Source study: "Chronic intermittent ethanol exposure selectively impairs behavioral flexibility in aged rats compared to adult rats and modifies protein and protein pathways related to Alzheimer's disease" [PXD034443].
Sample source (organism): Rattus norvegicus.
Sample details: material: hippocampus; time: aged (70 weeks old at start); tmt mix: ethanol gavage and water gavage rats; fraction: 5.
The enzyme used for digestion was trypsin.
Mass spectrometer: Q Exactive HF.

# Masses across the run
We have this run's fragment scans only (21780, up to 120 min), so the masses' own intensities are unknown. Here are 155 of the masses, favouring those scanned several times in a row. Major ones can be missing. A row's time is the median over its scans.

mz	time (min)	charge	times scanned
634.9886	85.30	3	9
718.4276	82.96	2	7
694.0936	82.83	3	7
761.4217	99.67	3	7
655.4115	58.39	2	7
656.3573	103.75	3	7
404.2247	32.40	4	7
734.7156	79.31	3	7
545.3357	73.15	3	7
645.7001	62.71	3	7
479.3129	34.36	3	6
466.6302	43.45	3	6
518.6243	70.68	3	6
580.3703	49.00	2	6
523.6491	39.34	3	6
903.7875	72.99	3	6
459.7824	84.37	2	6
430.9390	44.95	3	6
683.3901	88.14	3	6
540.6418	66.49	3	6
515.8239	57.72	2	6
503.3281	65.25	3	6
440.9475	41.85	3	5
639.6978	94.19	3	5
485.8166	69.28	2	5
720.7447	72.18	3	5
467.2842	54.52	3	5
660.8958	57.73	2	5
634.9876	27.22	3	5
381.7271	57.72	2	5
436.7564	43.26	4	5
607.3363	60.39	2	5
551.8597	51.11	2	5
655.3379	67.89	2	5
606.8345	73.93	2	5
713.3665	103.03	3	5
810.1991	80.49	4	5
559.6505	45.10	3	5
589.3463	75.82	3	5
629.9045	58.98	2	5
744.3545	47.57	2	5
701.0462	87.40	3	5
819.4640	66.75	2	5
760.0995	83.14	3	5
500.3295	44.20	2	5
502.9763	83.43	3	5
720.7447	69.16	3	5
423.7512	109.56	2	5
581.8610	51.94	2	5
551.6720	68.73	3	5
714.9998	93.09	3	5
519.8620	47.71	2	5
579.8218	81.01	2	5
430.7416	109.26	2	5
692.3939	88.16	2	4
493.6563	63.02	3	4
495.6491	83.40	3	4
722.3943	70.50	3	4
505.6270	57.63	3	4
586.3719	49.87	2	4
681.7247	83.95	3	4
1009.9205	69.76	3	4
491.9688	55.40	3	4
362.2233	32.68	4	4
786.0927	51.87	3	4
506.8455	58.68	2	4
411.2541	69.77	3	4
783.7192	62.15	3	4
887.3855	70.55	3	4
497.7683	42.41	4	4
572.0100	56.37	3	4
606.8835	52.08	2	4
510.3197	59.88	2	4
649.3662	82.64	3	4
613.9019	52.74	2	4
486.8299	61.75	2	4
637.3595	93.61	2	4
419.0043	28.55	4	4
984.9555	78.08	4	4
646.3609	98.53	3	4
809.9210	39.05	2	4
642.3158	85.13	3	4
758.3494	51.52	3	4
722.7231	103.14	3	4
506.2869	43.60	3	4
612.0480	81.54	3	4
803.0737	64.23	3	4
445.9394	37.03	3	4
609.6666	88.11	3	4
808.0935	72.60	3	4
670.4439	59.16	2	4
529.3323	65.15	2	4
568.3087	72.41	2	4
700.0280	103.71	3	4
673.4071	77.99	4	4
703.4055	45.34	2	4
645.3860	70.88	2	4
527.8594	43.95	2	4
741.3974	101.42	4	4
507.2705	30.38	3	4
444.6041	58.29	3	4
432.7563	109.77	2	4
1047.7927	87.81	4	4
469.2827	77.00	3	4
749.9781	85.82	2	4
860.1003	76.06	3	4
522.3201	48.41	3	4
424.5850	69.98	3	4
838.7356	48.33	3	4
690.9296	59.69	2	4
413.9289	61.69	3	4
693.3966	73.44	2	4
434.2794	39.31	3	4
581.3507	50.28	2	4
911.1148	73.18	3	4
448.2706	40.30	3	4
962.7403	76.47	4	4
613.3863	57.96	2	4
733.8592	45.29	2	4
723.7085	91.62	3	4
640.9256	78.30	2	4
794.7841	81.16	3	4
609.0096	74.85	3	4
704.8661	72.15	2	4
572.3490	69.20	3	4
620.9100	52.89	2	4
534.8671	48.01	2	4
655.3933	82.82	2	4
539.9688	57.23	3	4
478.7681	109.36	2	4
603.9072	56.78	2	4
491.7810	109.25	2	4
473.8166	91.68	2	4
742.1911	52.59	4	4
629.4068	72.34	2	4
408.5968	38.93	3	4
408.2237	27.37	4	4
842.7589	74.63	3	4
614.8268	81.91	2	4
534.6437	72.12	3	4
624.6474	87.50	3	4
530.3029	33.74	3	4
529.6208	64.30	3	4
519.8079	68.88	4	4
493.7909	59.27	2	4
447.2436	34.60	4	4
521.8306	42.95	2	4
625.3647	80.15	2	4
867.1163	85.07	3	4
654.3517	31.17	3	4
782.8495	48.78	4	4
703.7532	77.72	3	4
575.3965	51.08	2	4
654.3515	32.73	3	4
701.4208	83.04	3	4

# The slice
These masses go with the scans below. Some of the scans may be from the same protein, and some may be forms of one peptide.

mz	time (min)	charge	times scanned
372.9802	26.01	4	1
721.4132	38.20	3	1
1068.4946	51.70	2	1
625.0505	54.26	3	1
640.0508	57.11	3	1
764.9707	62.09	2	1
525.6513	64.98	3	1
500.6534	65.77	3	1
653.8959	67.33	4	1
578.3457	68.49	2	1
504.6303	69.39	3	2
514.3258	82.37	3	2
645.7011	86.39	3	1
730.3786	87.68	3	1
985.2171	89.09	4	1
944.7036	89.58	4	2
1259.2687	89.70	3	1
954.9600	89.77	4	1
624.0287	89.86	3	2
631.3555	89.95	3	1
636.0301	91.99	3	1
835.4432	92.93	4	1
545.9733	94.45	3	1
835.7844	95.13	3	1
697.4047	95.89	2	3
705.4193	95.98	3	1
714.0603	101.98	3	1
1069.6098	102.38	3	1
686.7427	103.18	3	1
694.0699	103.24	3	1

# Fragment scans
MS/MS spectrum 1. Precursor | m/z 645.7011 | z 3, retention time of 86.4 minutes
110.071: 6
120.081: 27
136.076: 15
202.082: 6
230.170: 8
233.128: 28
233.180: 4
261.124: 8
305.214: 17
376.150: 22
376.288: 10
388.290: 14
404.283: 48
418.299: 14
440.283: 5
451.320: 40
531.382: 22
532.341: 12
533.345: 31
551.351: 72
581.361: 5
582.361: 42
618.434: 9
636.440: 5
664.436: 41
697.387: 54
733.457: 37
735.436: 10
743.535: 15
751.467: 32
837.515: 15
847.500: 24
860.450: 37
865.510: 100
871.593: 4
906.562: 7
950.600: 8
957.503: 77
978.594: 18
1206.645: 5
Best hit: [+304.2071]-VFISNIPYDMK[+304.2071] (very strong, 99%)
From: Myelin expression factor 2 (Myef2, A0A0G2K402)
Peak labels: 865.510 = b5 | 957.503 = y5 | 551.351 = b2 | 697.387 = y3 | 404.283 = b1 | 582.361 = y2 | 664.436 = b3 | 451.320 = y1 | 860.450 = y4 | 733.457 = b4-H2O | 751.467 = b4 | 533.345 = b2-H2O | 233.128 = internal-PY-CO | 120.081 = imm F | 847.500 = b5-H2O | 376.150 = internal-PYD | 978.594 = b6 | 305.214 = whole tag | 136.076 = imm Y | 837.515 = a5 | 376.288 = a1 | 261.124 = internal-PY | 950.600 = a6 | 202.082 = internal-SN | 636.440 = a3

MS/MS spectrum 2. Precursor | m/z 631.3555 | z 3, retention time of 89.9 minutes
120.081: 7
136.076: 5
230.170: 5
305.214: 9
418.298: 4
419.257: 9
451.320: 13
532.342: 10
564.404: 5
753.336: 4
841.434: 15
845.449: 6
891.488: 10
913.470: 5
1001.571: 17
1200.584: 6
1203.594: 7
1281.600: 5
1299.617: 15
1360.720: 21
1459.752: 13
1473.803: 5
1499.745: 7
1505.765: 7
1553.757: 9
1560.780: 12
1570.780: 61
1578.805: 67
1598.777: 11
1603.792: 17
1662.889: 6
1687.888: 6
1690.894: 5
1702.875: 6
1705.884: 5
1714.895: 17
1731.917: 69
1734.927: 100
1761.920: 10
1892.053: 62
Best hit: [+304.2071]-NLPFDLTWQK[+304.2071], carrying a sodium ion in place of a proton (+21.982 Da) at an undetermined site (weak, 40%) or something else (weak, 60%)
From: Myelin expression factor 2 (Myef2, A0A0G2K402), if the peptide is right
Peak labels: 1892.053 = p | 1360.720 = y8 | 451.320 = y1 | 532.342 = b2 | 419.257 = b1 | 305.214 = whole tag | 120.081 = imm F | 913.470 = b5 | 1473.803 = y9

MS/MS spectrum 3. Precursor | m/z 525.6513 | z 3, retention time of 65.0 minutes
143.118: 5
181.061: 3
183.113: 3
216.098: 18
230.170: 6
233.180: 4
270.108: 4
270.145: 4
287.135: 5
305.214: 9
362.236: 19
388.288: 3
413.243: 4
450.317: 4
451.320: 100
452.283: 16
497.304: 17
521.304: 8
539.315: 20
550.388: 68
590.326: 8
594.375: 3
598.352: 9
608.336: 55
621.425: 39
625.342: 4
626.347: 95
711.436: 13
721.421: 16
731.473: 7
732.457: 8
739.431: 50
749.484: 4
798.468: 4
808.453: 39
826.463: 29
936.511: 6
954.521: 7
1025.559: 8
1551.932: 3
Best hit: [+304.2071]-FSSLSQAVK[+304.2071] (very strong, 99%)
From: Synapsin-2 (Syn2, Q63537)
Peak labels: 451.320 = y1 | 626.347 = b3 | 550.388 = y2 | 608.336 = b3-H2O | 739.431 = b4 | 621.425 = y3 | 808.453 = b5-H2O | 826.463 = b5 | 539.315 = b2 | 216.098 = internal-SQ | 452.283 = b1 | 721.421 = b4-H2O | 711.436 = a4 | 305.214 = whole tag | 598.352 = a3 | 732.457 = y4-NH3 | 1025.559 = b7 | 521.304 = b2-H2O | 731.473 = y4-H2O | 954.521 = b6 | 936.511 = b6-H2O | 287.135 = internal-SQA | 749.484 = y4 | 798.468 = a5

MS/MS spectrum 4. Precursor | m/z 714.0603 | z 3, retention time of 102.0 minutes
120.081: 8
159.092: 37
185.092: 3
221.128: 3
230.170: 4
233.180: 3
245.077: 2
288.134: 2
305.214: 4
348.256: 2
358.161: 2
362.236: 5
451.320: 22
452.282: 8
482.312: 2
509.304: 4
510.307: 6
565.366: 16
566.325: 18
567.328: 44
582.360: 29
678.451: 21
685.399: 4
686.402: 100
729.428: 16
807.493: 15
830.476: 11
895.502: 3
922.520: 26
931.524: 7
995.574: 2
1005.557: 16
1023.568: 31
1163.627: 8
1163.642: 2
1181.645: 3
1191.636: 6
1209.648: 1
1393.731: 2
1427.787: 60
Best hit: [+304.2071]-FLLEDTWTTFMK[+304.2071] (very strong, 99%)
From: Semaphorin-5A (Sema5a, D3ZTD8)
Peak labels: 159.092 = imm W | 1023.568 = b6 | 582.360 = y2 | 922.520 = b5 | 451.320 = y1 | 678.451 = b3 | 565.366 = b2 | 729.428 = y3 | 1005.557 = b6-H2O | 807.493 = b4 | 830.476 = y4 | 120.081 = imm F | 452.282 = b1 | 931.524 = y5 | 1191.636 = b7-H2O | 305.214 = whole tag | 1181.645 = a7 | 995.574 = a6 | 1393.731 = b9-H2O | 358.161 = internal-LED | 245.077 = internal-ED | 288.134 = internal-TW | 1209.648 = b7

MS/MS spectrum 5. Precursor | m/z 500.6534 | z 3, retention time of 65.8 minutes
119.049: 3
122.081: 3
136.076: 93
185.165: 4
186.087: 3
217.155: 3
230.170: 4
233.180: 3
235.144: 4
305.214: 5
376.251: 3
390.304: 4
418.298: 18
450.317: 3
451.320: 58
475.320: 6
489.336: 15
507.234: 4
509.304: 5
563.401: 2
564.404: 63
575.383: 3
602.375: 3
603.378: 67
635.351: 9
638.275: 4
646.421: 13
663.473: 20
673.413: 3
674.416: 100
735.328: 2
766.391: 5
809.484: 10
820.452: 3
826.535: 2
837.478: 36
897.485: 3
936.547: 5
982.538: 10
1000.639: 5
Best hit: [+304.2071]-IANAYVIK[+304.2071] (very strong, 99%)
From: Regulator of microtubule dynamics protein 1 (Rmdn1, Q4G069)
Peak labels: 674.416 = b4 | 136.076 = imm Y | 603.378 = b3 | 564.404 = y2 | 451.320 = y1 | 837.478 = b5 | 663.473 = y3 | 418.298 = b1 | 489.336 = b2 | 646.421 = a4 | 809.484 = a5 | 936.547 = b6 | 305.214 = whole tag | 390.304 = a1 | 575.383 = a3 | 186.087 = internal-AN | 820.452 = b5-NH3 | 826.535 = y4

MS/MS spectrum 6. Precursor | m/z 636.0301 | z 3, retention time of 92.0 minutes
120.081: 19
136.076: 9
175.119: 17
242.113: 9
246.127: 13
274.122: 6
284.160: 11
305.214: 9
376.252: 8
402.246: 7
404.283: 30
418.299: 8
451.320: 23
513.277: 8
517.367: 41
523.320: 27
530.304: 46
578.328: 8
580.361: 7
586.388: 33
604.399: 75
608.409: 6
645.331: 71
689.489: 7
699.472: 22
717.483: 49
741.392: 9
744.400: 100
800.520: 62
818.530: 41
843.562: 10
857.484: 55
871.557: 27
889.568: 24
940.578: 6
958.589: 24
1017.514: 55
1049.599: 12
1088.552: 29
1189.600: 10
Best hit: [+304.2071]-VISLTAC[+57.0215]LVN[+0.9840]QNLR (very strong, 99%)
From: Thy-1 membrane glycoprotein (Thy1, P01830)
Peak labels: 744.400 = y6 | 604.399 = b3 | 645.331 = y5 | 800.520 = b5-H2O | 857.484 = y7 | 1017.514 = y8 | 717.483 = b4 | 530.304 = y4 | 818.530 = b5 | 517.367 = b2 | 586.388 = b3-H2O | 404.283 = b1 | 1088.552 = y9 | 871.557 = b6-H2O | 889.568 = b6 | 699.472 = b4-H2O | 175.119 = y1 | 246.127 = internal-C[+57.0215]L-CO | 1049.599 = b7 | 1189.600 = y10 | 305.214 = whole tag | 513.277 = y4-NH3 | 402.246 = y3 | 689.489 = a4 | 274.122 = internal-C[+57.0215]L

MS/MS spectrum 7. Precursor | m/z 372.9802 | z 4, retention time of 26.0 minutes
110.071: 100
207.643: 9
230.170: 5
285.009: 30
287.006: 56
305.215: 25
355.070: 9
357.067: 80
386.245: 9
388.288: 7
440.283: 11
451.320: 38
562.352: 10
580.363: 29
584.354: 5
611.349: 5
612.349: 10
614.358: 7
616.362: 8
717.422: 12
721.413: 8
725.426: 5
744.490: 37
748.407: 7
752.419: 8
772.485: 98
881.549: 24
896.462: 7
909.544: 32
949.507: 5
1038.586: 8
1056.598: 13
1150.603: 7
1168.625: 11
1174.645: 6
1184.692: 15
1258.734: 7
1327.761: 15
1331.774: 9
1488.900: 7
Best hit: no confident match

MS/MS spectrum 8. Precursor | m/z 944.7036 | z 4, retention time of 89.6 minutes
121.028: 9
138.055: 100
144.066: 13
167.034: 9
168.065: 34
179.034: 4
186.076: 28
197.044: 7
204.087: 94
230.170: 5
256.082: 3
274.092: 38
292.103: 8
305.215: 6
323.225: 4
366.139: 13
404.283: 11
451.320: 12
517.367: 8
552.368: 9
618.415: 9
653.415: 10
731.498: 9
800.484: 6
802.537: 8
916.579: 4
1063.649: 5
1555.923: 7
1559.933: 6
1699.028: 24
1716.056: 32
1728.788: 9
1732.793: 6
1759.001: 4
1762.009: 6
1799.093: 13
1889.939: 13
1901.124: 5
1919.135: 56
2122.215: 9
Best hit: [+304.2071]-VLTLANFTTK[+304.2071], glycosylated (about 2060 Da of glycan, composition uncertain) (strong, 90%)
From: Thy-1 membrane glycoprotein (Thy1, P01830)
Peak labels: 138.055 = HexNAc fragment | 204.087 = HexNAc | 1919.135 = Y1 | 274.092 = NeuAc-H2O | 168.065 = HexNAc-2H2O | 1716.056 = Y0 | 186.076 = HexNAc-H2O | 144.066 = HexNAc fragment | 366.139 = HexHexNAc | 451.320 = y1 | 404.283 = b1 | 653.415 = y3 | 552.368 = y2 | 731.498 = b4 | 618.415 = b3 | 2122.215 = Y2 | 802.537 = b5 | 517.367 = b2 | 292.103 = NeuAc | 305.215 = whole tag | 800.484 = y4 | 1063.649 = b7 | 916.579 = b6

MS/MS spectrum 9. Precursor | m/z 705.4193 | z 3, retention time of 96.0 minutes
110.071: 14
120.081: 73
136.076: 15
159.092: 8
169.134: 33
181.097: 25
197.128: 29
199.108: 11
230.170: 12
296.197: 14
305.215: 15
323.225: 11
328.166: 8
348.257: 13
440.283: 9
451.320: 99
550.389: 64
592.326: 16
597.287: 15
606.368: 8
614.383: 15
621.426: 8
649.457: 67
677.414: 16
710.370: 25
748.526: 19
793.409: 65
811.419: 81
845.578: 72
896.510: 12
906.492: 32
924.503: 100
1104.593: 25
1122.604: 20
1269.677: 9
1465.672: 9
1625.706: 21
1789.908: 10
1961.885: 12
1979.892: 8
Best hit: [+304.2071]-EM[+31.9898]LTLPTFPVVVK[+304.2071] (strong, 90%)
From: Synapsin-2 (Syn2, Q63537)
Peak labels: 924.503 = b5 | 451.320 = y1 | 811.419 = b4 | 120.081 = imm F | 845.578 = y5 | 649.457 = y3 | 793.409 = b4-H2O | 550.389 = y2 | 169.134 = internal-PV-CO | 906.492 = b5-H2O | 197.128 = internal-PV | 710.370 = b3 | 1104.593 = b7-H2O | 181.097 = internal-PT-H2O | 1122.604 = b7 | 748.526 = y4 | 305.215 = whole tag | 597.287 = b2 | 296.197 = internal-PVV | 896.510 = a5 | 199.108 = internal-PT | 1269.677 = b8

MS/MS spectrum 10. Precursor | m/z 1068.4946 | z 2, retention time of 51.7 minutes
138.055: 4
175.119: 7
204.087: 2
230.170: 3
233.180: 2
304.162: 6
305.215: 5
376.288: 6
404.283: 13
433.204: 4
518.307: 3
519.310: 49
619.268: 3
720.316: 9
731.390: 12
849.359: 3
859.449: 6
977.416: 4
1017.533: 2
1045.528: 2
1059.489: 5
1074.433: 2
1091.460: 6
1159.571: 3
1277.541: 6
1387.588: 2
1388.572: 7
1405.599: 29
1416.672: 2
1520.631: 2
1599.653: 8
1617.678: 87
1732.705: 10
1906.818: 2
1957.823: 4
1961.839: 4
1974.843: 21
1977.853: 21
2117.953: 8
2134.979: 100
Best hit: [+304.2071]-VDPDQWNQETGEEER (very strong, 99%)
From: Interleukin-1 receptor accessory protein-like 1 (Il1rapl1, P59824)
Peak labels: 1617.678 = y13 | 519.310 = b2 | 1405.599 = y11 | 404.283 = b1 | 731.390 = b4 | 1732.705 = y14 | 720.316 = y6 | 1388.572 = y11-NH3 | 175.119 = y1 | 304.162 = y2 | 376.288 = a1 | 1091.460 = y9 | 1277.541 = y10 | 859.449 = b5 | 1059.489 = p-H2O²⁺ | 305.215 = whole tag | 977.416 = y8 | 433.204 = y3 | 849.359 = y7 | 619.268 = y5 | 1159.571 = b7 | 1045.528 = b6 | 1387.588 = y11-H2O | 1416.672 = b9 | 1074.433 = y9-NH3 | 1520.631 = y12 | 1017.533 = a6

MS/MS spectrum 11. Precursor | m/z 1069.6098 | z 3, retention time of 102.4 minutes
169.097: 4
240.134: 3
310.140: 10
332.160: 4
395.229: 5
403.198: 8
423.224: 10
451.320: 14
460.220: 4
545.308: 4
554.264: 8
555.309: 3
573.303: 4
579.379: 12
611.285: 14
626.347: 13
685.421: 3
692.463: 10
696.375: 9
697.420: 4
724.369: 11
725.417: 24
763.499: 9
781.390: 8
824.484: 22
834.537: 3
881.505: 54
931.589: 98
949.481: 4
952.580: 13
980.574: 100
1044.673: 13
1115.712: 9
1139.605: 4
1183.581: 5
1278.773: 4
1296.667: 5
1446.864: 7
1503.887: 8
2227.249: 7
Best hit: [+304.2071]-SYAVVGVPPDIMGIGPAYAIPAALQK[+304.2071] (very strong, 99%)
From: 3-ketoacyl-CoA thiolase A, peroxisomal (Acaa1a, P21775) (or a close relative)
Peak labels: 980.574 = b7 | 931.589 = y6 | 881.505 = b6 | 725.417 = b4 | 824.484 = b5 | 451.320 = y1 | 611.285 = internal-PPDIMG | 626.347 = b3 | 952.580 = a7 | 1044.673 = y7 | 579.379 = y2 | 692.463 = y3 | 423.224 = internal-PPDI | 310.140 = internal-PPD | 1115.712 = y8 | 763.499 = y4 | 403.198 = internal-PAYA | 1503.887 = y12 | 554.264 = internal-PPDIM | 2227.249 = y19 | 1446.864 = y11 | 332.160 = internal-PAY | 1278.773 = y9 | 169.097 = internal-PA | 697.420 = a4 | 834.537 = y5 | 555.309 = b2 | 240.134 = internal-PAA

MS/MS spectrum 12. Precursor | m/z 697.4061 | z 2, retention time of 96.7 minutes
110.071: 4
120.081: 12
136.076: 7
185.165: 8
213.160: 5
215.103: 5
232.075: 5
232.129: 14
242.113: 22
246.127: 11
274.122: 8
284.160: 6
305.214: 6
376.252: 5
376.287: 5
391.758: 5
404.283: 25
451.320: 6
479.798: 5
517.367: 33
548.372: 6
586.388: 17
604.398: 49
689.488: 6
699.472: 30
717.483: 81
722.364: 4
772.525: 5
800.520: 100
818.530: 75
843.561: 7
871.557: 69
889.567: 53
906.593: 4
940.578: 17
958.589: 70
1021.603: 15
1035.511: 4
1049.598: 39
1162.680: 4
Compared with scan 6, the neutral mass is about 512.27 Da lighter. Recurring here: that scan's b1, b2, b3, b4, b5, b6 and b7. Shifted by that mass: scan 6's y6 to 232.129 (y2 here).
Best hit: [+304.2071]-VISLTAC[+57.0215]LVN (very strong, 99%)
From: Thy-1 membrane glycoprotein (Thy1, P01830)
Peak labels: 800.520 = b5-H2O | 717.483 = b4 | 818.530 = b5 | 871.557 = b6-H2O | 889.567 = b6 | 604.398 = b3 | 1049.598 = b7 | 517.367 = b2 | 699.472 = b4-H2O | 404.283 = b1 | 586.388 = b3-H2O | 1021.603 = a7 | 232.129 = y2 | 246.127 = internal-C[+57.0215]L-CO | 185.165 = internal-LV-CO | 274.122 = internal-C[+57.0215]L | 305.214 = whole tag | 689.488 = a4 | 213.160 = internal-LV | 215.103 = y2-NH3 | 232.075 = internal-AC[+57.0215] | 376.287 = a1 | 1162.680 = b8

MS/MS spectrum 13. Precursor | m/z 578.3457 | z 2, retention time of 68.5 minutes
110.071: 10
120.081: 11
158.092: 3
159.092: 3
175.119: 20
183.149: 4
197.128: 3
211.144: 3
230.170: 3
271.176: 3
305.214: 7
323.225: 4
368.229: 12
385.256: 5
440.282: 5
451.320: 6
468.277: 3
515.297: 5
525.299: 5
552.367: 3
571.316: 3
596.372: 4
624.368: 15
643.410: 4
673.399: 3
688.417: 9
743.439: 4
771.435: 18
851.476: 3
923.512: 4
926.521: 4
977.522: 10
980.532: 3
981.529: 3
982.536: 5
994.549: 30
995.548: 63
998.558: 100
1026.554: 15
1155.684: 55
Best hit: [+304.2071]-YGVFPLR (very strong, 99%)
From: DNA topoisomerase 2 (Top2b, A0A8I5Y7L4)
Peak labels: 1155.684 = p | 175.119 = y1 | 771.435 = b4 | 624.368 = b3 | 368.229 = y3-NH3 | 120.081 = imm F | 688.417 = y6 | 305.214 = whole tag | 525.299 = b2 | 515.297 = y4-NH3 | 385.256 = y3 | 440.282 = a1 | 596.372 = a3 | 743.439 = a4 | 158.092 = y1-NH3 | 468.277 = b1 | 271.176 = y2-NH3

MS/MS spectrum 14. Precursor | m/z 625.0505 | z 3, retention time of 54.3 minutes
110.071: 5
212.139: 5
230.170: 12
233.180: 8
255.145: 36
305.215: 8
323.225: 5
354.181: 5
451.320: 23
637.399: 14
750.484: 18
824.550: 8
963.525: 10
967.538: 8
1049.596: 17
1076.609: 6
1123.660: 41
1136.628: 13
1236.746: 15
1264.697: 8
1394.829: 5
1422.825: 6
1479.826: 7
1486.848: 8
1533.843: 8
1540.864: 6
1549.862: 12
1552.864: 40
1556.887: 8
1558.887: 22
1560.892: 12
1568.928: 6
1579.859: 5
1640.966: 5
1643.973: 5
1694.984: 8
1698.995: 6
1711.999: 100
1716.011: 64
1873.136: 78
Best hit: [+304.2071]-K[+304.2071]SPSDLWK[+304.2071] (very strong, 99%)
From: DNA topoisomerase 2 (Top2b, A0A8I5Y7L4)
Peak labels: 1873.136 = p | 1123.660 = b5 | 451.320 = y1 | 750.484 = y3 | 1049.596 = y6 | 1236.746 = b6 | 637.399 = y2 | 1136.628 = y7 | 305.215 = whole tag | 824.550 = b2 | 1422.825 = b7 | 1394.829 = a7

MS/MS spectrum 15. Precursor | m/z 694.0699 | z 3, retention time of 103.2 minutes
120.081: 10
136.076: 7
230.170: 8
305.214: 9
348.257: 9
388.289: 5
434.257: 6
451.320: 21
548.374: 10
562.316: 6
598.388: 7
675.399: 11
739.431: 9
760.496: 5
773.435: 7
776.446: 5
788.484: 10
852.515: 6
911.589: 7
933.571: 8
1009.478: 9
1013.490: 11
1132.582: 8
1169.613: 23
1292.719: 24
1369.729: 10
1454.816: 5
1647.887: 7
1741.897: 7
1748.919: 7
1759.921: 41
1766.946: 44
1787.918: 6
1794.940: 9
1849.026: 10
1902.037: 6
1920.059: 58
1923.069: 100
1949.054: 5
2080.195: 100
Best hit: [+304.2071]-EQLLPFDLSIFK[+304.2071] with a sodium ion in place of a proton (+21.982 Da); the site is not settled (strong, 90%)
From: Nischarin (Nisch, Q4G017)
Peak labels: 2080.195 = p | 1292.719 = y8 | 1169.613 = b7 | 451.320 = y1 | 675.399 = b3 | 120.081 = imm F | 788.484 = b4 | 1369.729 = b9 | 305.214 = whole tag | 911.589 = y5 | 598.388 = y2 | 434.257 = b1 | 562.316 = b2

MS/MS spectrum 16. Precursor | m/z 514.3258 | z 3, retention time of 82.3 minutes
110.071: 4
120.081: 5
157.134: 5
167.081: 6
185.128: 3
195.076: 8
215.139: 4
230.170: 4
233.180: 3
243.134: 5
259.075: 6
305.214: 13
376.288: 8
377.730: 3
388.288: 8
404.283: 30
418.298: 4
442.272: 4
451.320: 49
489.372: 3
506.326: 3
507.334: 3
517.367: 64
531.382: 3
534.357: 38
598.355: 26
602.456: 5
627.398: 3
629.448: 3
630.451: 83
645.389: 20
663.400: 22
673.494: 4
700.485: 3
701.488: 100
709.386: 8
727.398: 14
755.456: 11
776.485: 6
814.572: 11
Best hit: [+304.2071]-VLLALEM[+15.9949]K[+304.2071] (very strong, 99%)
From: ATP-binding cassette, subfamily A (ABC1), member 8a (Abca8a, D3ZCF8)
Peak labels: 701.488 = b4 | 630.451 = b3 | 517.367 = b2 | 451.320 = y1 | 534.357 = y2-CH4SO | 404.283 = b1 | 598.355 = y2 | 663.400 = y3-CH4SO | 727.398 = y3 | 305.214 = whole tag | 814.572 = b5 | 709.386 = y3-H2O | 376.288 = a1 | 776.485 = y4-CH4SO | 602.456 = a3 | 157.134 = internal-LA-CO | 243.134 = internal-LE | 215.139 = internal-LE-CO | 673.494 = a4 | 185.128 = internal-LA | 489.372 = a2

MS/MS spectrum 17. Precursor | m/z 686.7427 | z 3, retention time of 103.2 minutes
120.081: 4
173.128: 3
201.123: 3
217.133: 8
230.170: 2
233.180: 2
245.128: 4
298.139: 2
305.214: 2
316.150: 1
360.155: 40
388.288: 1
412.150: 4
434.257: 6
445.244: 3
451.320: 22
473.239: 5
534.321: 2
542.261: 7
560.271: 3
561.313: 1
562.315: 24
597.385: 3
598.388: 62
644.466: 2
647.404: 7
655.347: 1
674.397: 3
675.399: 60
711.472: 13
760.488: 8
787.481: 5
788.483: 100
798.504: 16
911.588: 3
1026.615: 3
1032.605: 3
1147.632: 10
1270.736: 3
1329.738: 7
Against scan 15, this peptide measures about 21.98 Da lighter. The peaks in common include that scan's b1, b2, b3, b4, y1, y2 and y5. Shifted by that mass: that scan's b7 to 1147.632, y8 to 1270.736.
Best hit: [+304.2071]-EQLLPFDLSIFK[+304.2071] (very strong, 99%)
From: Nischarin (Nisch, Q4G017)
Peak labels: 788.483 = b4 | 598.388 = y2 | 675.399 = b3 | 360.155 = internal-PFD | 562.315 = b2 | 451.320 = y1 | 798.504 = y4 | 711.472 = y3 | 1147.632 = b7 | 760.488 = a4 | 217.133 = internal-PF-CO | 647.404 = a3 | 1329.738 = b9-H2O | 434.257 = b1 | 473.239 = internal-LPFD | 245.128 = internal-PF | 120.081 = imm F | 173.128 = internal-LS-CO | 560.271 = internal-PFDLS | 1026.615 = y6 | 911.588 = y5 | 1032.605 = b6 | 201.123 = internal-LS | 1270.736 = y8 | 305.214 = whole tag | 534.321 = a2 | 298.139 = internal-DLS-H2O | 316.150 = internal-DLS

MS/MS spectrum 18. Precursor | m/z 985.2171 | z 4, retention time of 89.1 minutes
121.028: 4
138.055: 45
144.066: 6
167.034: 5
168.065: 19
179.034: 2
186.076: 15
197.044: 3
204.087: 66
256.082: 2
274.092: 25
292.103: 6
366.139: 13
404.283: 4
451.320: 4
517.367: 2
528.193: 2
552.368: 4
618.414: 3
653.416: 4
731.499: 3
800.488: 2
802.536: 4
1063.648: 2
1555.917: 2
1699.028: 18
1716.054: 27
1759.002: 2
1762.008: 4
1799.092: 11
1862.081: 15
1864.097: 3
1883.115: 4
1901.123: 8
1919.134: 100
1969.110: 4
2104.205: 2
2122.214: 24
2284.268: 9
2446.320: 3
Best hit: [+304.2071]-VLTLAN[+2221.7878]FTTK[+304.2071] (strong, 90%)
From: Thy-1 membrane glycoprotein (Thy1, P01830)
Peak labels: 1919.134 = Y1 | 204.087 = HexNAc | 138.055 = HexNAc fragment | 1716.054 = Y0 | 274.092 = NeuAc-H2O | 2122.214 = Y2 | 168.065 = HexNAc-2H2O | 186.076 = HexNAc-H2O | 366.139 = HexHexNAc | 2284.268 = Y3 | 292.103 = NeuAc | 144.066 = HexNAc fragment | 451.320 = y1 | 653.416 = y3 | 552.368 = y2 | 404.283 = b1 | 802.536 = b5 | 2446.320 = Y4 | 731.499 = b4 | 618.414 = b3 | 1063.648 = b7 | 517.367 = b2 | 800.488 = y4 | 528.193 = Hex2HexNAc

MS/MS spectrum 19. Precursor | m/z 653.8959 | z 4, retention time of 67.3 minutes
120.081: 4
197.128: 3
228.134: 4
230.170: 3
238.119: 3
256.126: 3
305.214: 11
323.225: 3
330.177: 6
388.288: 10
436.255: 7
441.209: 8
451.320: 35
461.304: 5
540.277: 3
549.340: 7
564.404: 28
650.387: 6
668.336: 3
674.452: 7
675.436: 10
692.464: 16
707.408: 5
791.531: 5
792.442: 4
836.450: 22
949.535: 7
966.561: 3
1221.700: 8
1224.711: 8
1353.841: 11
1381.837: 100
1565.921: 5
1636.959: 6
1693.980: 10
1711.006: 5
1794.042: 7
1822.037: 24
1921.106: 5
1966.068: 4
Best hit: [+304.2071]-MITGEIK[+304.2071]PSAGQVQLK[+304.2071] (very strong, 99%)
From: ATP-binding cassette, subfamily A (ABC1), member 8a (Abca8a, D3ZCF8)
Peak labels: 1381.837 = b7 | 451.320 = y1 | 564.404 = y2 | 1822.037 = b12 | 836.450 = b5 | 692.464 = y3 | 1353.841 = a7 | 305.214 = whole tag | 675.436 = y3-NH3 | 1693.980 = b11 | 441.209 = internal-PSAGQ | 549.340 = b2 | 1794.042 = a12 | 674.452 = y3-H2O | 436.255 = b1 | 949.535 = b6 | 650.387 = b3 | 1636.959 = b10 | 1565.921 = b9 | 1921.106 = b13 | 707.408 = b4 | 791.531 = y4 | 228.134 = internal-QV | 540.277 = internal-PSAGQV

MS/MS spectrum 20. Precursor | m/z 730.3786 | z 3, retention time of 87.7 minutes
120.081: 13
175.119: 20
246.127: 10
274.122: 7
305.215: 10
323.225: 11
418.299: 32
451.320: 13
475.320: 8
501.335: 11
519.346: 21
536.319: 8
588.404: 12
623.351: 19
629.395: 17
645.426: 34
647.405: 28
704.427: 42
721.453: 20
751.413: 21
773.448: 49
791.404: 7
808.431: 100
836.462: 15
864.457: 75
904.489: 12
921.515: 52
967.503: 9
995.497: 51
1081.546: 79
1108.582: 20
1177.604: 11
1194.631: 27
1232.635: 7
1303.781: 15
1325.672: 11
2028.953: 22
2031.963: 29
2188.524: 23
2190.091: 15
Best hit: [+304.2071]-LTQGC[+57.0215]MLC[+57.0215]LGQSTFLR (very strong, 99%)
From: Pleckstrin homology-like domain, family B, member 1 (Phldb1, A0ABK0LXJ5)
Peak labels: 808.431 = y7 | 1081.546 = y9 | 864.457 = b5 | 921.515 = y8 | 995.497 = b6 | 704.427 = b4 | 418.299 = b1 | 647.405 = b3 | 1194.631 = y10 | 751.413 = y6 | 519.346 = b2 | 1108.582 = b7 | 175.119 = y1 | 623.351 = y5 | 629.395 = b3-H2O | 836.462 = a5 | 120.081 = imm F | 904.489 = y8-NH3 | 501.335 = b2-H2O | 1177.604 = y10-NH3 | 1325.672 = y11 | 246.127 = internal-LC[+57.0215]-CO | 305.215 = whole tag | 967.503 = a6 | 536.319 = y4 | 791.404 = y7-NH3 | 274.122 = internal-LC[+57.0215]

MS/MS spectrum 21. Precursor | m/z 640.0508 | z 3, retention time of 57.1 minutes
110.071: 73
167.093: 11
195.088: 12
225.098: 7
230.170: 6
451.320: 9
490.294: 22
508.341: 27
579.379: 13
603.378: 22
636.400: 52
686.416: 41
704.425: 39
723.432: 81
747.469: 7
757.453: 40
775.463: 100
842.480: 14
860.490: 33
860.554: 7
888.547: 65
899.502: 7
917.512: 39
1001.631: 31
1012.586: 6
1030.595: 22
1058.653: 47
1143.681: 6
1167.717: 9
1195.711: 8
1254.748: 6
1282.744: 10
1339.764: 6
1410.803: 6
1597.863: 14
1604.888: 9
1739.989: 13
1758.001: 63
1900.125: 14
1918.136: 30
Best hit: [+304.2071]-GQITAILGHSGAGK[+304.2071] (moderate, 65%) or [+304.2071]-GQITALLGHSGAGK[+304.2071] (very weak, 30%)
From: ATP-binding cassette, subfamily A (ABC1), member 8a (Abca8a, D3ZCF8)
Peak labels (best match): 775.463 = b5 | 723.432 = y5 | 110.071 = imm H | 888.547 = b6 | 636.400 = y4 | 1058.653 = b8 | 686.416 = b4-H2O | 757.453 = b5-H2O | 704.425 = b4 | 917.512 = y7 | 860.490 = y6 | 1001.631 = b7 | 1918.136 = p | 508.341 = y2 | 490.294 = b2 | 603.378 = b3 | 1030.595 = y8 | 842.480 = y6-H2O | 579.379 = y3 | 195.088 = internal-GH | 167.093 = internal-GH-CO | 1282.744 = b10 | 1167.717 = a9 | 451.320 = y1 | 1195.711 = b9 | 860.554 = a6 | 225.098 = internal-HS | 899.502 = y7-H2O | 747.469 = a5 | 1254.748 = a10 | 1339.764 = b11 | 1012.586 = y8-H2O | 1143.681 = y9 | 1410.803 = b12

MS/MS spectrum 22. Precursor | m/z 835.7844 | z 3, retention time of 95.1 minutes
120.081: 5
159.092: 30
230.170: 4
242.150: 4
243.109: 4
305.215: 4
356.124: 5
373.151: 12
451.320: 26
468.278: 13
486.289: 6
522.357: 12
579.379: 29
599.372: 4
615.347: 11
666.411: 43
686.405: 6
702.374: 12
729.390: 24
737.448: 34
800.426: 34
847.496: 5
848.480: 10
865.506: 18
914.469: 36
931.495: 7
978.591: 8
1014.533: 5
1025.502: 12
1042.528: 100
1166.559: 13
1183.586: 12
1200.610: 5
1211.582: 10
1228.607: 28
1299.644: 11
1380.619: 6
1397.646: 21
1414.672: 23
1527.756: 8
Best hit: [+304.2071]-YFNANQWADLLQASGAK[+304.2071] (very strong, 99%)
From: Plasma alpha-L-fucosidase (Fuca2, Q6AYS4)
Peak labels: 1042.528 = b6 | 666.411 = y4 | 914.469 = b5 | 800.426 = b4 | 737.448 = y5 | 159.092 = imm W | 579.379 = y3 | 1228.607 = b7 | 451.320 = y1 | 729.390 = b3 | 1414.672 = b9 | 1397.646 = b9-NH3 | 865.506 = y6 | 468.278 = b1 | 522.357 = y2 | 1025.502 = b6-NH3 | 373.151 = internal-WAD | 1299.644 = b8 | 615.347 = b2 | 848.480 = y6-NH3 | 1211.582 = b7-NH3 | 978.591 = y7 | 1527.756 = b10 | 1014.533 = a6 | 120.081 = imm F | 847.496 = y6-H2O | 1200.610 = a7 | 305.215 = whole tag | 243.109 = internal-NQ | 242.150 = internal-LQ

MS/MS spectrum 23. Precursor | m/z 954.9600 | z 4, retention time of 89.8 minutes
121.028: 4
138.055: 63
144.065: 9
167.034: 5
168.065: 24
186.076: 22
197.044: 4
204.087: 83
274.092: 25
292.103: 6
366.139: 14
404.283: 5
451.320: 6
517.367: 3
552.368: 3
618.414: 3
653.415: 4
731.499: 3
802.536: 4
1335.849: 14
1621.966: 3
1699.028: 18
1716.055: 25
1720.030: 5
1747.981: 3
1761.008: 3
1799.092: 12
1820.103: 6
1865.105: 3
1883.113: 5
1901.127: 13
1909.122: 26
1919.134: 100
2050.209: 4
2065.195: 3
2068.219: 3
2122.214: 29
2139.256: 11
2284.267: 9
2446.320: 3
Best hit: [+304.2071]-VLTLAN[+2100.7615]FTTK[+304.2071] (strong, 90%)
From: Thy-1 membrane glycoprotein (Thy1, P01830)
Peak labels: 1919.134 = Y1 | 204.087 = HexNAc | 138.055 = HexNAc fragment | 2122.214 = Y2 | 1716.055 = Y0 | 274.092 = NeuAc-H2O | 168.065 = HexNAc-2H2O | 186.076 = HexNAc-H2O | 366.139 = HexHexNAc | 2284.267 = Y3 | 144.065 = HexNAc fragment | 292.103 = NeuAc | 451.320 = y1 | 404.283 = b1 | 653.415 = y3 | 802.536 = b5 | 731.499 = b4 | 2446.320 = Y4 | 552.368 = y2 | 618.414 = b3 | 517.367 = b2 | 2065.195 = Y1+Fuc

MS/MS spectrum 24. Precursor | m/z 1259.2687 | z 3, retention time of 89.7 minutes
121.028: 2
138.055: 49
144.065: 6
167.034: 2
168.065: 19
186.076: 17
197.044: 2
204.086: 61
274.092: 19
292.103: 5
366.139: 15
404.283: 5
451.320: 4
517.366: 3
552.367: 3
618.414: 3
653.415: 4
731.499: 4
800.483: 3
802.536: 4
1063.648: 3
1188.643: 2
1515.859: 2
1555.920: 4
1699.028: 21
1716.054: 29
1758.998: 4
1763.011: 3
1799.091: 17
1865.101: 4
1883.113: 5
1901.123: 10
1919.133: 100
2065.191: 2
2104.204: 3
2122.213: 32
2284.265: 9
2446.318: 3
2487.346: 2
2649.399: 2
Best hit: [+304.2071]-VLTLAN[+2059.7349]FTTK[+304.2071] (strong, 90%)
From: Thy-1 membrane glycoprotein (Thy1, P01830)
Peak labels: 1919.133 = Y1 | 204.086 = HexNAc | 138.055 = HexNAc fragment | 2122.213 = Y2 | 1716.054 = Y0 | 168.065 = HexNAc-2H2O | 274.092 = NeuAc-H2O | 186.076 = HexNAc-H2O | 366.139 = HexHexNAc | 2284.265 = Y3 | 144.065 = HexNAc fragment | 292.103 = NeuAc | 404.283 = b1 | 802.536 = b5 | 731.499 = b4 | 653.415 = y3 | 451.320 = y1 | 2446.318 = Y4 | 552.367 = y2 | 517.366 = b2 | 618.414 = b3 | 800.483 = y4 | 1063.648 = b7 | 2065.191 = Y1+Fuc

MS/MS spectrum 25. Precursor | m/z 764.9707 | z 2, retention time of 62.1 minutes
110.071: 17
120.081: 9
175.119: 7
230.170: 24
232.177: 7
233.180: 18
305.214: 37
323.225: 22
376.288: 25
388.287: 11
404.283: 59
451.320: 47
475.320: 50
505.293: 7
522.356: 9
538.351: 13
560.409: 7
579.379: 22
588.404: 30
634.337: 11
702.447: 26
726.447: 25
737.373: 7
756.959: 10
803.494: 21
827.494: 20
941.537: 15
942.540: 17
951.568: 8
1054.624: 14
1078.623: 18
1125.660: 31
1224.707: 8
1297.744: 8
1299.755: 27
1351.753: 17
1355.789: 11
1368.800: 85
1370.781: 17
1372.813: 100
Best hit: [+304.2071]-VAINTFQK[+304.2071] (very strong, 99%)
From: Conserved oligomeric Golgi complex subunit 8 (Cog8, A6IYY8)
Peak labels: 404.283 = b1 | 475.320 = b2 | 451.320 = y1 | 305.214 = whole tag | 1125.660 = y7 | 588.404 = b3 | 702.447 = b4 | 376.288 = a1 | 726.447 = y3 | 579.379 = y2 | 803.494 = b5 | 827.494 = y4 | 1078.623 = b7 | 942.540 = y5 13C | 941.537 = y5 | 1054.624 = y6 | 120.081 = imm F | 560.409 = a3

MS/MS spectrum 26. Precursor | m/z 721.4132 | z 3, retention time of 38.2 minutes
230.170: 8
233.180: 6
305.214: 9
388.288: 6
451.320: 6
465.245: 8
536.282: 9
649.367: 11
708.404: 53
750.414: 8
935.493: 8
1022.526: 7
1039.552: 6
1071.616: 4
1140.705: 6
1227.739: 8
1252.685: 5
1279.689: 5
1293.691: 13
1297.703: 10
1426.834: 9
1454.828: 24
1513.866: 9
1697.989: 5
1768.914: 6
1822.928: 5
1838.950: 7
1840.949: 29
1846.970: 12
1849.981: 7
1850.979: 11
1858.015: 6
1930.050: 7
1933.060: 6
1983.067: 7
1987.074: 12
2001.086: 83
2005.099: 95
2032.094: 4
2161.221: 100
Best hit: [+304.2071]-C[+57.0215]ALTGQSK[+304.2071]PC[+57.0215]K[+304.2071] (very strong, 99%)
From: Rab-3A-interacting protein (Rab3ip, Q62739)
Peak labels: 708.404 = y3 | 1454.828 = b8 | 649.367 = b3 | 1426.834 = a8 | 1513.866 = y8 | 305.214 = whole tag | 536.282 = b2 | 935.493 = b6 | 750.414 = b4 | 465.245 = b1 | 1227.739 = y5 | 1022.526 = b7 | 451.320 = y1 | 1140.705 = y4 | 1697.989 = y10

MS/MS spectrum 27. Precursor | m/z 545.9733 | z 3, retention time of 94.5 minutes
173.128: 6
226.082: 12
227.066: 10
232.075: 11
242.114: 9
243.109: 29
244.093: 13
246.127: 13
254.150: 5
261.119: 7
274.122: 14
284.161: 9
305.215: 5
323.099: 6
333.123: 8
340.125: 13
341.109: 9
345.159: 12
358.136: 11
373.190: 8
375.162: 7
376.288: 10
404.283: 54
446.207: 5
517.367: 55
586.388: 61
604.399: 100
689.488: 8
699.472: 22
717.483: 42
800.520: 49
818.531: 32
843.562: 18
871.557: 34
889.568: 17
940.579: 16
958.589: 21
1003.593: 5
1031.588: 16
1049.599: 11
Against scan 12, the neutral mass is about 242.10 Da heavier. Shared peaks include scan 12's b1, b2, b3, b4, b5, b6 and b7.
Best hit: [+304.2071]-VISLTAC[+57.0215]LVNQN (very strong, 99%)
From: Thy-1 membrane glycoprotein (Thy1, P01830)
Peak labels: 604.399 = b3 | 586.388 = b3-H2O | 517.367 = b2 | 404.283 = b1 | 800.520 = b5-H2O | 717.483 = b4 | 871.557 = b6-H2O | 818.531 = b5 | 243.109 = y2-H2O | 699.472 = b4-H2O | 889.568 = b6 | 1031.588 = b7-H2O | 274.122 = internal-C[+57.0215]L | 246.127 = internal-C[+57.0215]L-CO | 244.093 = y2-NH3 | 345.159 = internal-AC[+57.0215]L | 1049.599 = b7 | 232.075 = internal-AC[+57.0215] | 358.136 = y3-NH3 | 376.288 = a1 | 333.123 = internal-TAC[+57.0215] | 373.190 = internal-C[+57.0215]LV | 689.488 = a4 | 375.162 = y3 | 261.119 = y2 | 446.207 = internal-LTAC[+57.0215] | 305.215 = whole tag

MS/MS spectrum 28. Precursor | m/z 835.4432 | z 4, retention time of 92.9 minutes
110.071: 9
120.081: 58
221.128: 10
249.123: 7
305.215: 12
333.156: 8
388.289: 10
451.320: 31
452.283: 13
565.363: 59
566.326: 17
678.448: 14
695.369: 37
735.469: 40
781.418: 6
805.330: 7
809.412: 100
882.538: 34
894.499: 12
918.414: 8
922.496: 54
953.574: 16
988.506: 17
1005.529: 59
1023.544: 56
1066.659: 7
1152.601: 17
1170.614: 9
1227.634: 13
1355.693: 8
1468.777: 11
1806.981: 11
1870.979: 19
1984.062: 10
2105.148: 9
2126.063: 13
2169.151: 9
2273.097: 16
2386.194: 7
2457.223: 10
Best hit: [+304.2071]-FNENITFGQLGTFTHNM[+15.9949]LAFGLNK[+304.2071] (very strong, 99%)
From: SBF1/SBF2 domain-containing protein (6430548M08Rikl, A6IZL7)
Peak labels: 809.412 = b4 | 1005.529 = b6-H2O | 565.363 = y2 | 120.081 = imm F | 1023.544 = b6 | 922.496 = b5 | 735.469 = y4 | 695.369 = b3 | 882.538 = y5 | 451.320 = y1 | 1870.979 = y14 | 566.326 = b2 | 1152.601 = b7-H2O | 953.574 = y6 | 2273.097 = b17 | 678.448 = y3 | 452.283 = b1 | 1227.634 = b8 | 2126.063 = b16 | 305.215 = whole tag | 894.499 = a5 | 1468.777 = b10 | 1806.981 = y14-CH4SO | 2457.223 = b19 | 1984.062 = y15 | 221.128 = internal-TF-CO | 110.071 = imm H | 2169.151 = y17 | 2105.148 = y17-CH4SO | 1170.614 = b7 | 333.156 = internal-FGQ | 1355.693 = b9 | 249.123 = internal-TF | 2386.194 = b18 | 1066.659 = y7 | 781.418 = a4

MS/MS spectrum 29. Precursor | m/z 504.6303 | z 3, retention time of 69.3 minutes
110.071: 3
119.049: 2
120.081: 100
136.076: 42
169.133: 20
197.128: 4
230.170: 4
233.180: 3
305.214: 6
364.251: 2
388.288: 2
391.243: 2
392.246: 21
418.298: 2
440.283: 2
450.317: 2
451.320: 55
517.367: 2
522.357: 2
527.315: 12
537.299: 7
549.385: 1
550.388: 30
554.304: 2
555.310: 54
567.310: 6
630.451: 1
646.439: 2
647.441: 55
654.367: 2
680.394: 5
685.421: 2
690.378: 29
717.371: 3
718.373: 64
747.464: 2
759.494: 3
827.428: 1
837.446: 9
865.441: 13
Best hit: [+304.2071]-SYYFPVK[+304.2071] (very strong, 99%)
From: Splicing factor 3B subunit 3 (Sf3b3, E9PT66)
Peak labels: 120.081 = imm F | 718.373 = b3 | 451.320 = y1 | 647.441 = y3 | 555.310 = b2 | 136.076 = imm Y | 550.388 = y2 | 690.378 = a3 | 392.246 = b1 | 169.133 = internal-PV-CO | 865.441 = b4 | 527.315 = a2 | 837.446 = a4 | 537.299 = b2-H2O | 305.214 = whole tag | 197.128 = internal-PV | 364.251 = a1

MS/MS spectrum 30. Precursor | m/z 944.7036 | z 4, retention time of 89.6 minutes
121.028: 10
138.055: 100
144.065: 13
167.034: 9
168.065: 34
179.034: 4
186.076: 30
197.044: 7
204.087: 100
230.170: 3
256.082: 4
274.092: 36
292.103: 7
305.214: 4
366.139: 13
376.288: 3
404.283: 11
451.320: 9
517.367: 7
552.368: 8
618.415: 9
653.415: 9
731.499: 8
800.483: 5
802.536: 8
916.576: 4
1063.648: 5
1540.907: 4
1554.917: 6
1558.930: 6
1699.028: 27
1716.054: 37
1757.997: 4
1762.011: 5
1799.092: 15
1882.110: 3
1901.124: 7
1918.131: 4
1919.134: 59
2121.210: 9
Best hit: [+304.2071]-VLTLANFTTK[+304.2071] plus an N-glycan near 2060 Da; its composition is open (strong, 90%)
From: Thy-1 membrane glycoprotein (Thy1, P01830)
Peak labels: 138.055 = HexNAc fragment | 204.087 = HexNAc | 1919.134 = Y1 | 1716.054 = Y0 | 274.092 = NeuAc-H2O | 168.065 = HexNAc-2H2O | 186.076 = HexNAc-H2O | 144.065 = HexNAc fragment | 366.139 = HexHexNAc | 404.283 = b1 | 618.415 = b3 | 451.320 = y1 | 653.415 = y3 | 802.536 = b5 | 731.499 = b4 | 552.368 = y2 | 292.103 = NeuAc | 517.367 = b2 | 800.483 = y4 | 1063.648 = b7 | 916.576 = b6 | 305.214 = whole tag | 376.288 = a1

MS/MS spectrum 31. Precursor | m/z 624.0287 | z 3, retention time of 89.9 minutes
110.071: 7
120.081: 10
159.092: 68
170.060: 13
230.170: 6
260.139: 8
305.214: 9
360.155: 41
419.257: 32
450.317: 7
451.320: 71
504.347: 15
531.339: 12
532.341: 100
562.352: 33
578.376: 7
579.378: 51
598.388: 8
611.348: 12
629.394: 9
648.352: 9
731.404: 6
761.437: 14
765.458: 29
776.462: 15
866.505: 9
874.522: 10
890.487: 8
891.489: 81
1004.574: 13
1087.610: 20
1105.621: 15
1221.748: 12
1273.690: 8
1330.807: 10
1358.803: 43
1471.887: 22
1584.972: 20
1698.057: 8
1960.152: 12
Best hit: [+304.2071]-NLPFDLTWQK[+304.2071] (very strong, 99%)
From: Myelin expression factor 2 (Myef2, A0A0G2K402)
Peak labels: 532.341 = b2 | 891.489 = b5 | 451.320 = y1 | 159.092 = imm W | 579.378 = y2 | 360.155 = internal-PFD | 562.352 = y2-NH3 | 419.257 = b1 | 765.458 = y3 | 1087.610 = b7-H2O | 1105.621 = b7 | 776.462 = b4 | 504.347 = a2 | 1004.574 = b6 | 120.081 = imm F | 629.394 = b3 | 305.214 = whole tag | 866.505 = y4 | 1273.690 = b8-H2O

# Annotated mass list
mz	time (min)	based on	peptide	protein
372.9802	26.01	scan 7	unlabelled	-
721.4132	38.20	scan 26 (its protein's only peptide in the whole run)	[+304.2071]-C[+57.0215]ALTGQSK[+304.2071]PC[+57.0215]K[+304.2071]	Rab3ip (rests on one peptide)
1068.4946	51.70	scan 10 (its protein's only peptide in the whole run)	[+304.2071]-VDPDQWNQETGEEER	Il1rapl1 (rests on one peptide)
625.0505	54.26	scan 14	[+304.2071]-K[+304.2071]SPSDLWK[+304.2071]	Top2b
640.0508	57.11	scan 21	[+304.2071]-GQITAILGHSGAGK[+304.2071] (I or L uncertain)	Abca8a
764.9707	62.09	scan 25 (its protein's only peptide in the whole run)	[+304.2071]-VAINTFQK[+304.2071]	Cog8 (rests on one peptide)
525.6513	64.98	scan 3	[+304.2071]-FSSLSQAVK[+304.2071]	Syn2
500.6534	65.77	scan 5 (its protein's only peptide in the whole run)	[+304.2071]-IANAYVIK[+304.2071]	Rmdn1 (rests on one peptide)
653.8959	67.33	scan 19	[+304.2071]-MITGEIK[+304.2071]PSAGQVQLK[+304.2071]	Abca8a
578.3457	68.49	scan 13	[+304.2071]-YGVFPLR	Top2b
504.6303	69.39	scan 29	[+304.2071]-SYYFPVK[+304.2071]	Sf3b3
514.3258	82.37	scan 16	[+304.2071]-VLLALEM[+15.9949]K[+304.2071]	Abca8a
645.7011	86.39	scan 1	[+304.2071]-VFISNIPYDMK[+304.2071]	Myef2
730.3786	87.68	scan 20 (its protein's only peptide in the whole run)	[+304.2071]-LTQGC[+57.0215]MLC[+57.0215]LGQSTFLR	Phldb1 (rests on one peptide)
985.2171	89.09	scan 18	[+304.2071]-VLTLAN[+2221.7878]FTTK[+304.2071]	Thy1
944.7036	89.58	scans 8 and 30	[+304.2071]-VLTLANFTTK[+304.2071] plus an N-glycan near 2060 Da; its composition is open	Thy1
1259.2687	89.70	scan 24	[+304.2071]-VLTLAN[+2059.7349]FTTK[+304.2071]	Thy1
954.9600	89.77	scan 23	[+304.2071]-VLTLAN[+2100.7615]FTTK[+304.2071]	Thy1
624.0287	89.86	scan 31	[+304.2071]-NLPFDLTWQK[+304.2071]	Myef2
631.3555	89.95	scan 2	[+304.2071]-NLPFDLTWQK[+304.2071] with a sodium ion in place of a proton (+21.982 Da) (unlocalised) (only a guess)	Myef2, if the peptide is right
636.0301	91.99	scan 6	[+304.2071]-VISLTAC[+57.0215]LVN[+0.9840]QNLR	Thy1
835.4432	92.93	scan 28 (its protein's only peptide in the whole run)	[+304.2071]-FNENITFGQLGTFTHNM[+15.9949]LAFGLNK[+304.2071]	SBF1/SBF2 domain-containing protein (A6IZL7) (rests on one peptide)
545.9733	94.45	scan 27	[+304.2071]-VISLTAC[+57.0215]LVNQN	Thy1
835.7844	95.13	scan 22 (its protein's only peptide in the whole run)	[+304.2071]-YFNANQWADLLQASGAK[+304.2071]	Fuca2 (rests on one peptide)
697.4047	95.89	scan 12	[+304.2071]-VISLTAC[+57.0215]LVN	Thy1
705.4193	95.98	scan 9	[+304.2071]-EM[+31.9898]LTLPTFPVVVK[+304.2071]	Syn2
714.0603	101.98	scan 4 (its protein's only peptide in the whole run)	[+304.2071]-FLLEDTWTTFMK[+304.2071]	Sema5a (rests on one peptide)
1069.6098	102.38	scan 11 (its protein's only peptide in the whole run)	[+304.2071]-SYAVVGVPPDIMGIGPAYAIPAALQK[+304.2071]	Acaa1a (or a close relative) (rests on one peptide)
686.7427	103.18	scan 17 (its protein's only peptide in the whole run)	[+304.2071]-EQLLPFDLSIFK[+304.2071]	Nisch (rests on one peptide)
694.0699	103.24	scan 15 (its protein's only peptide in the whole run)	[+304.2071]-EQLLPFDLSIFK[+304.2071] with a sodium ion in place of a proton (+21.982 Da) (unlocalised)	Nisch (rests on one peptide)

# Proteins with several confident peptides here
- Scans 1 and 31: 2 peptides of Myelin expression factor 2 (Myef2, A0A0G2K402). These scans cover residues 93-103 and 520-529 of its 591 residues. Scan 2 may belong here too.
- Scans 3 and 9: 2 peptides of Synapsin-2 (Syn2, Q63537). These scans cover residues 85-93 and 258-270 of its 586 residues.
- Scans 6, 8, 12, 18, 23, 24, 27 and 30: 4 peptides of Thy-1 membrane glycoprotein (Thy1, P01830). These scans cover residues 22-35 and 88-97 of its 161 residues.
- Scans 13 and 14: 2 peptides of DNA topoisomerase 2 (Top2b, A0A8I5Y7L4). These scans cover residues 490-496 and 1167-1174 of its 1614 residues.
- Scans 16, 19 and 21: 3 peptides of ATP-binding cassette, subfamily A (ABC1), member 8a (Abca8a, D3ZCF8). These scans cover residues 515-528, 604-611 and 1338-1353 of its 1624 residues.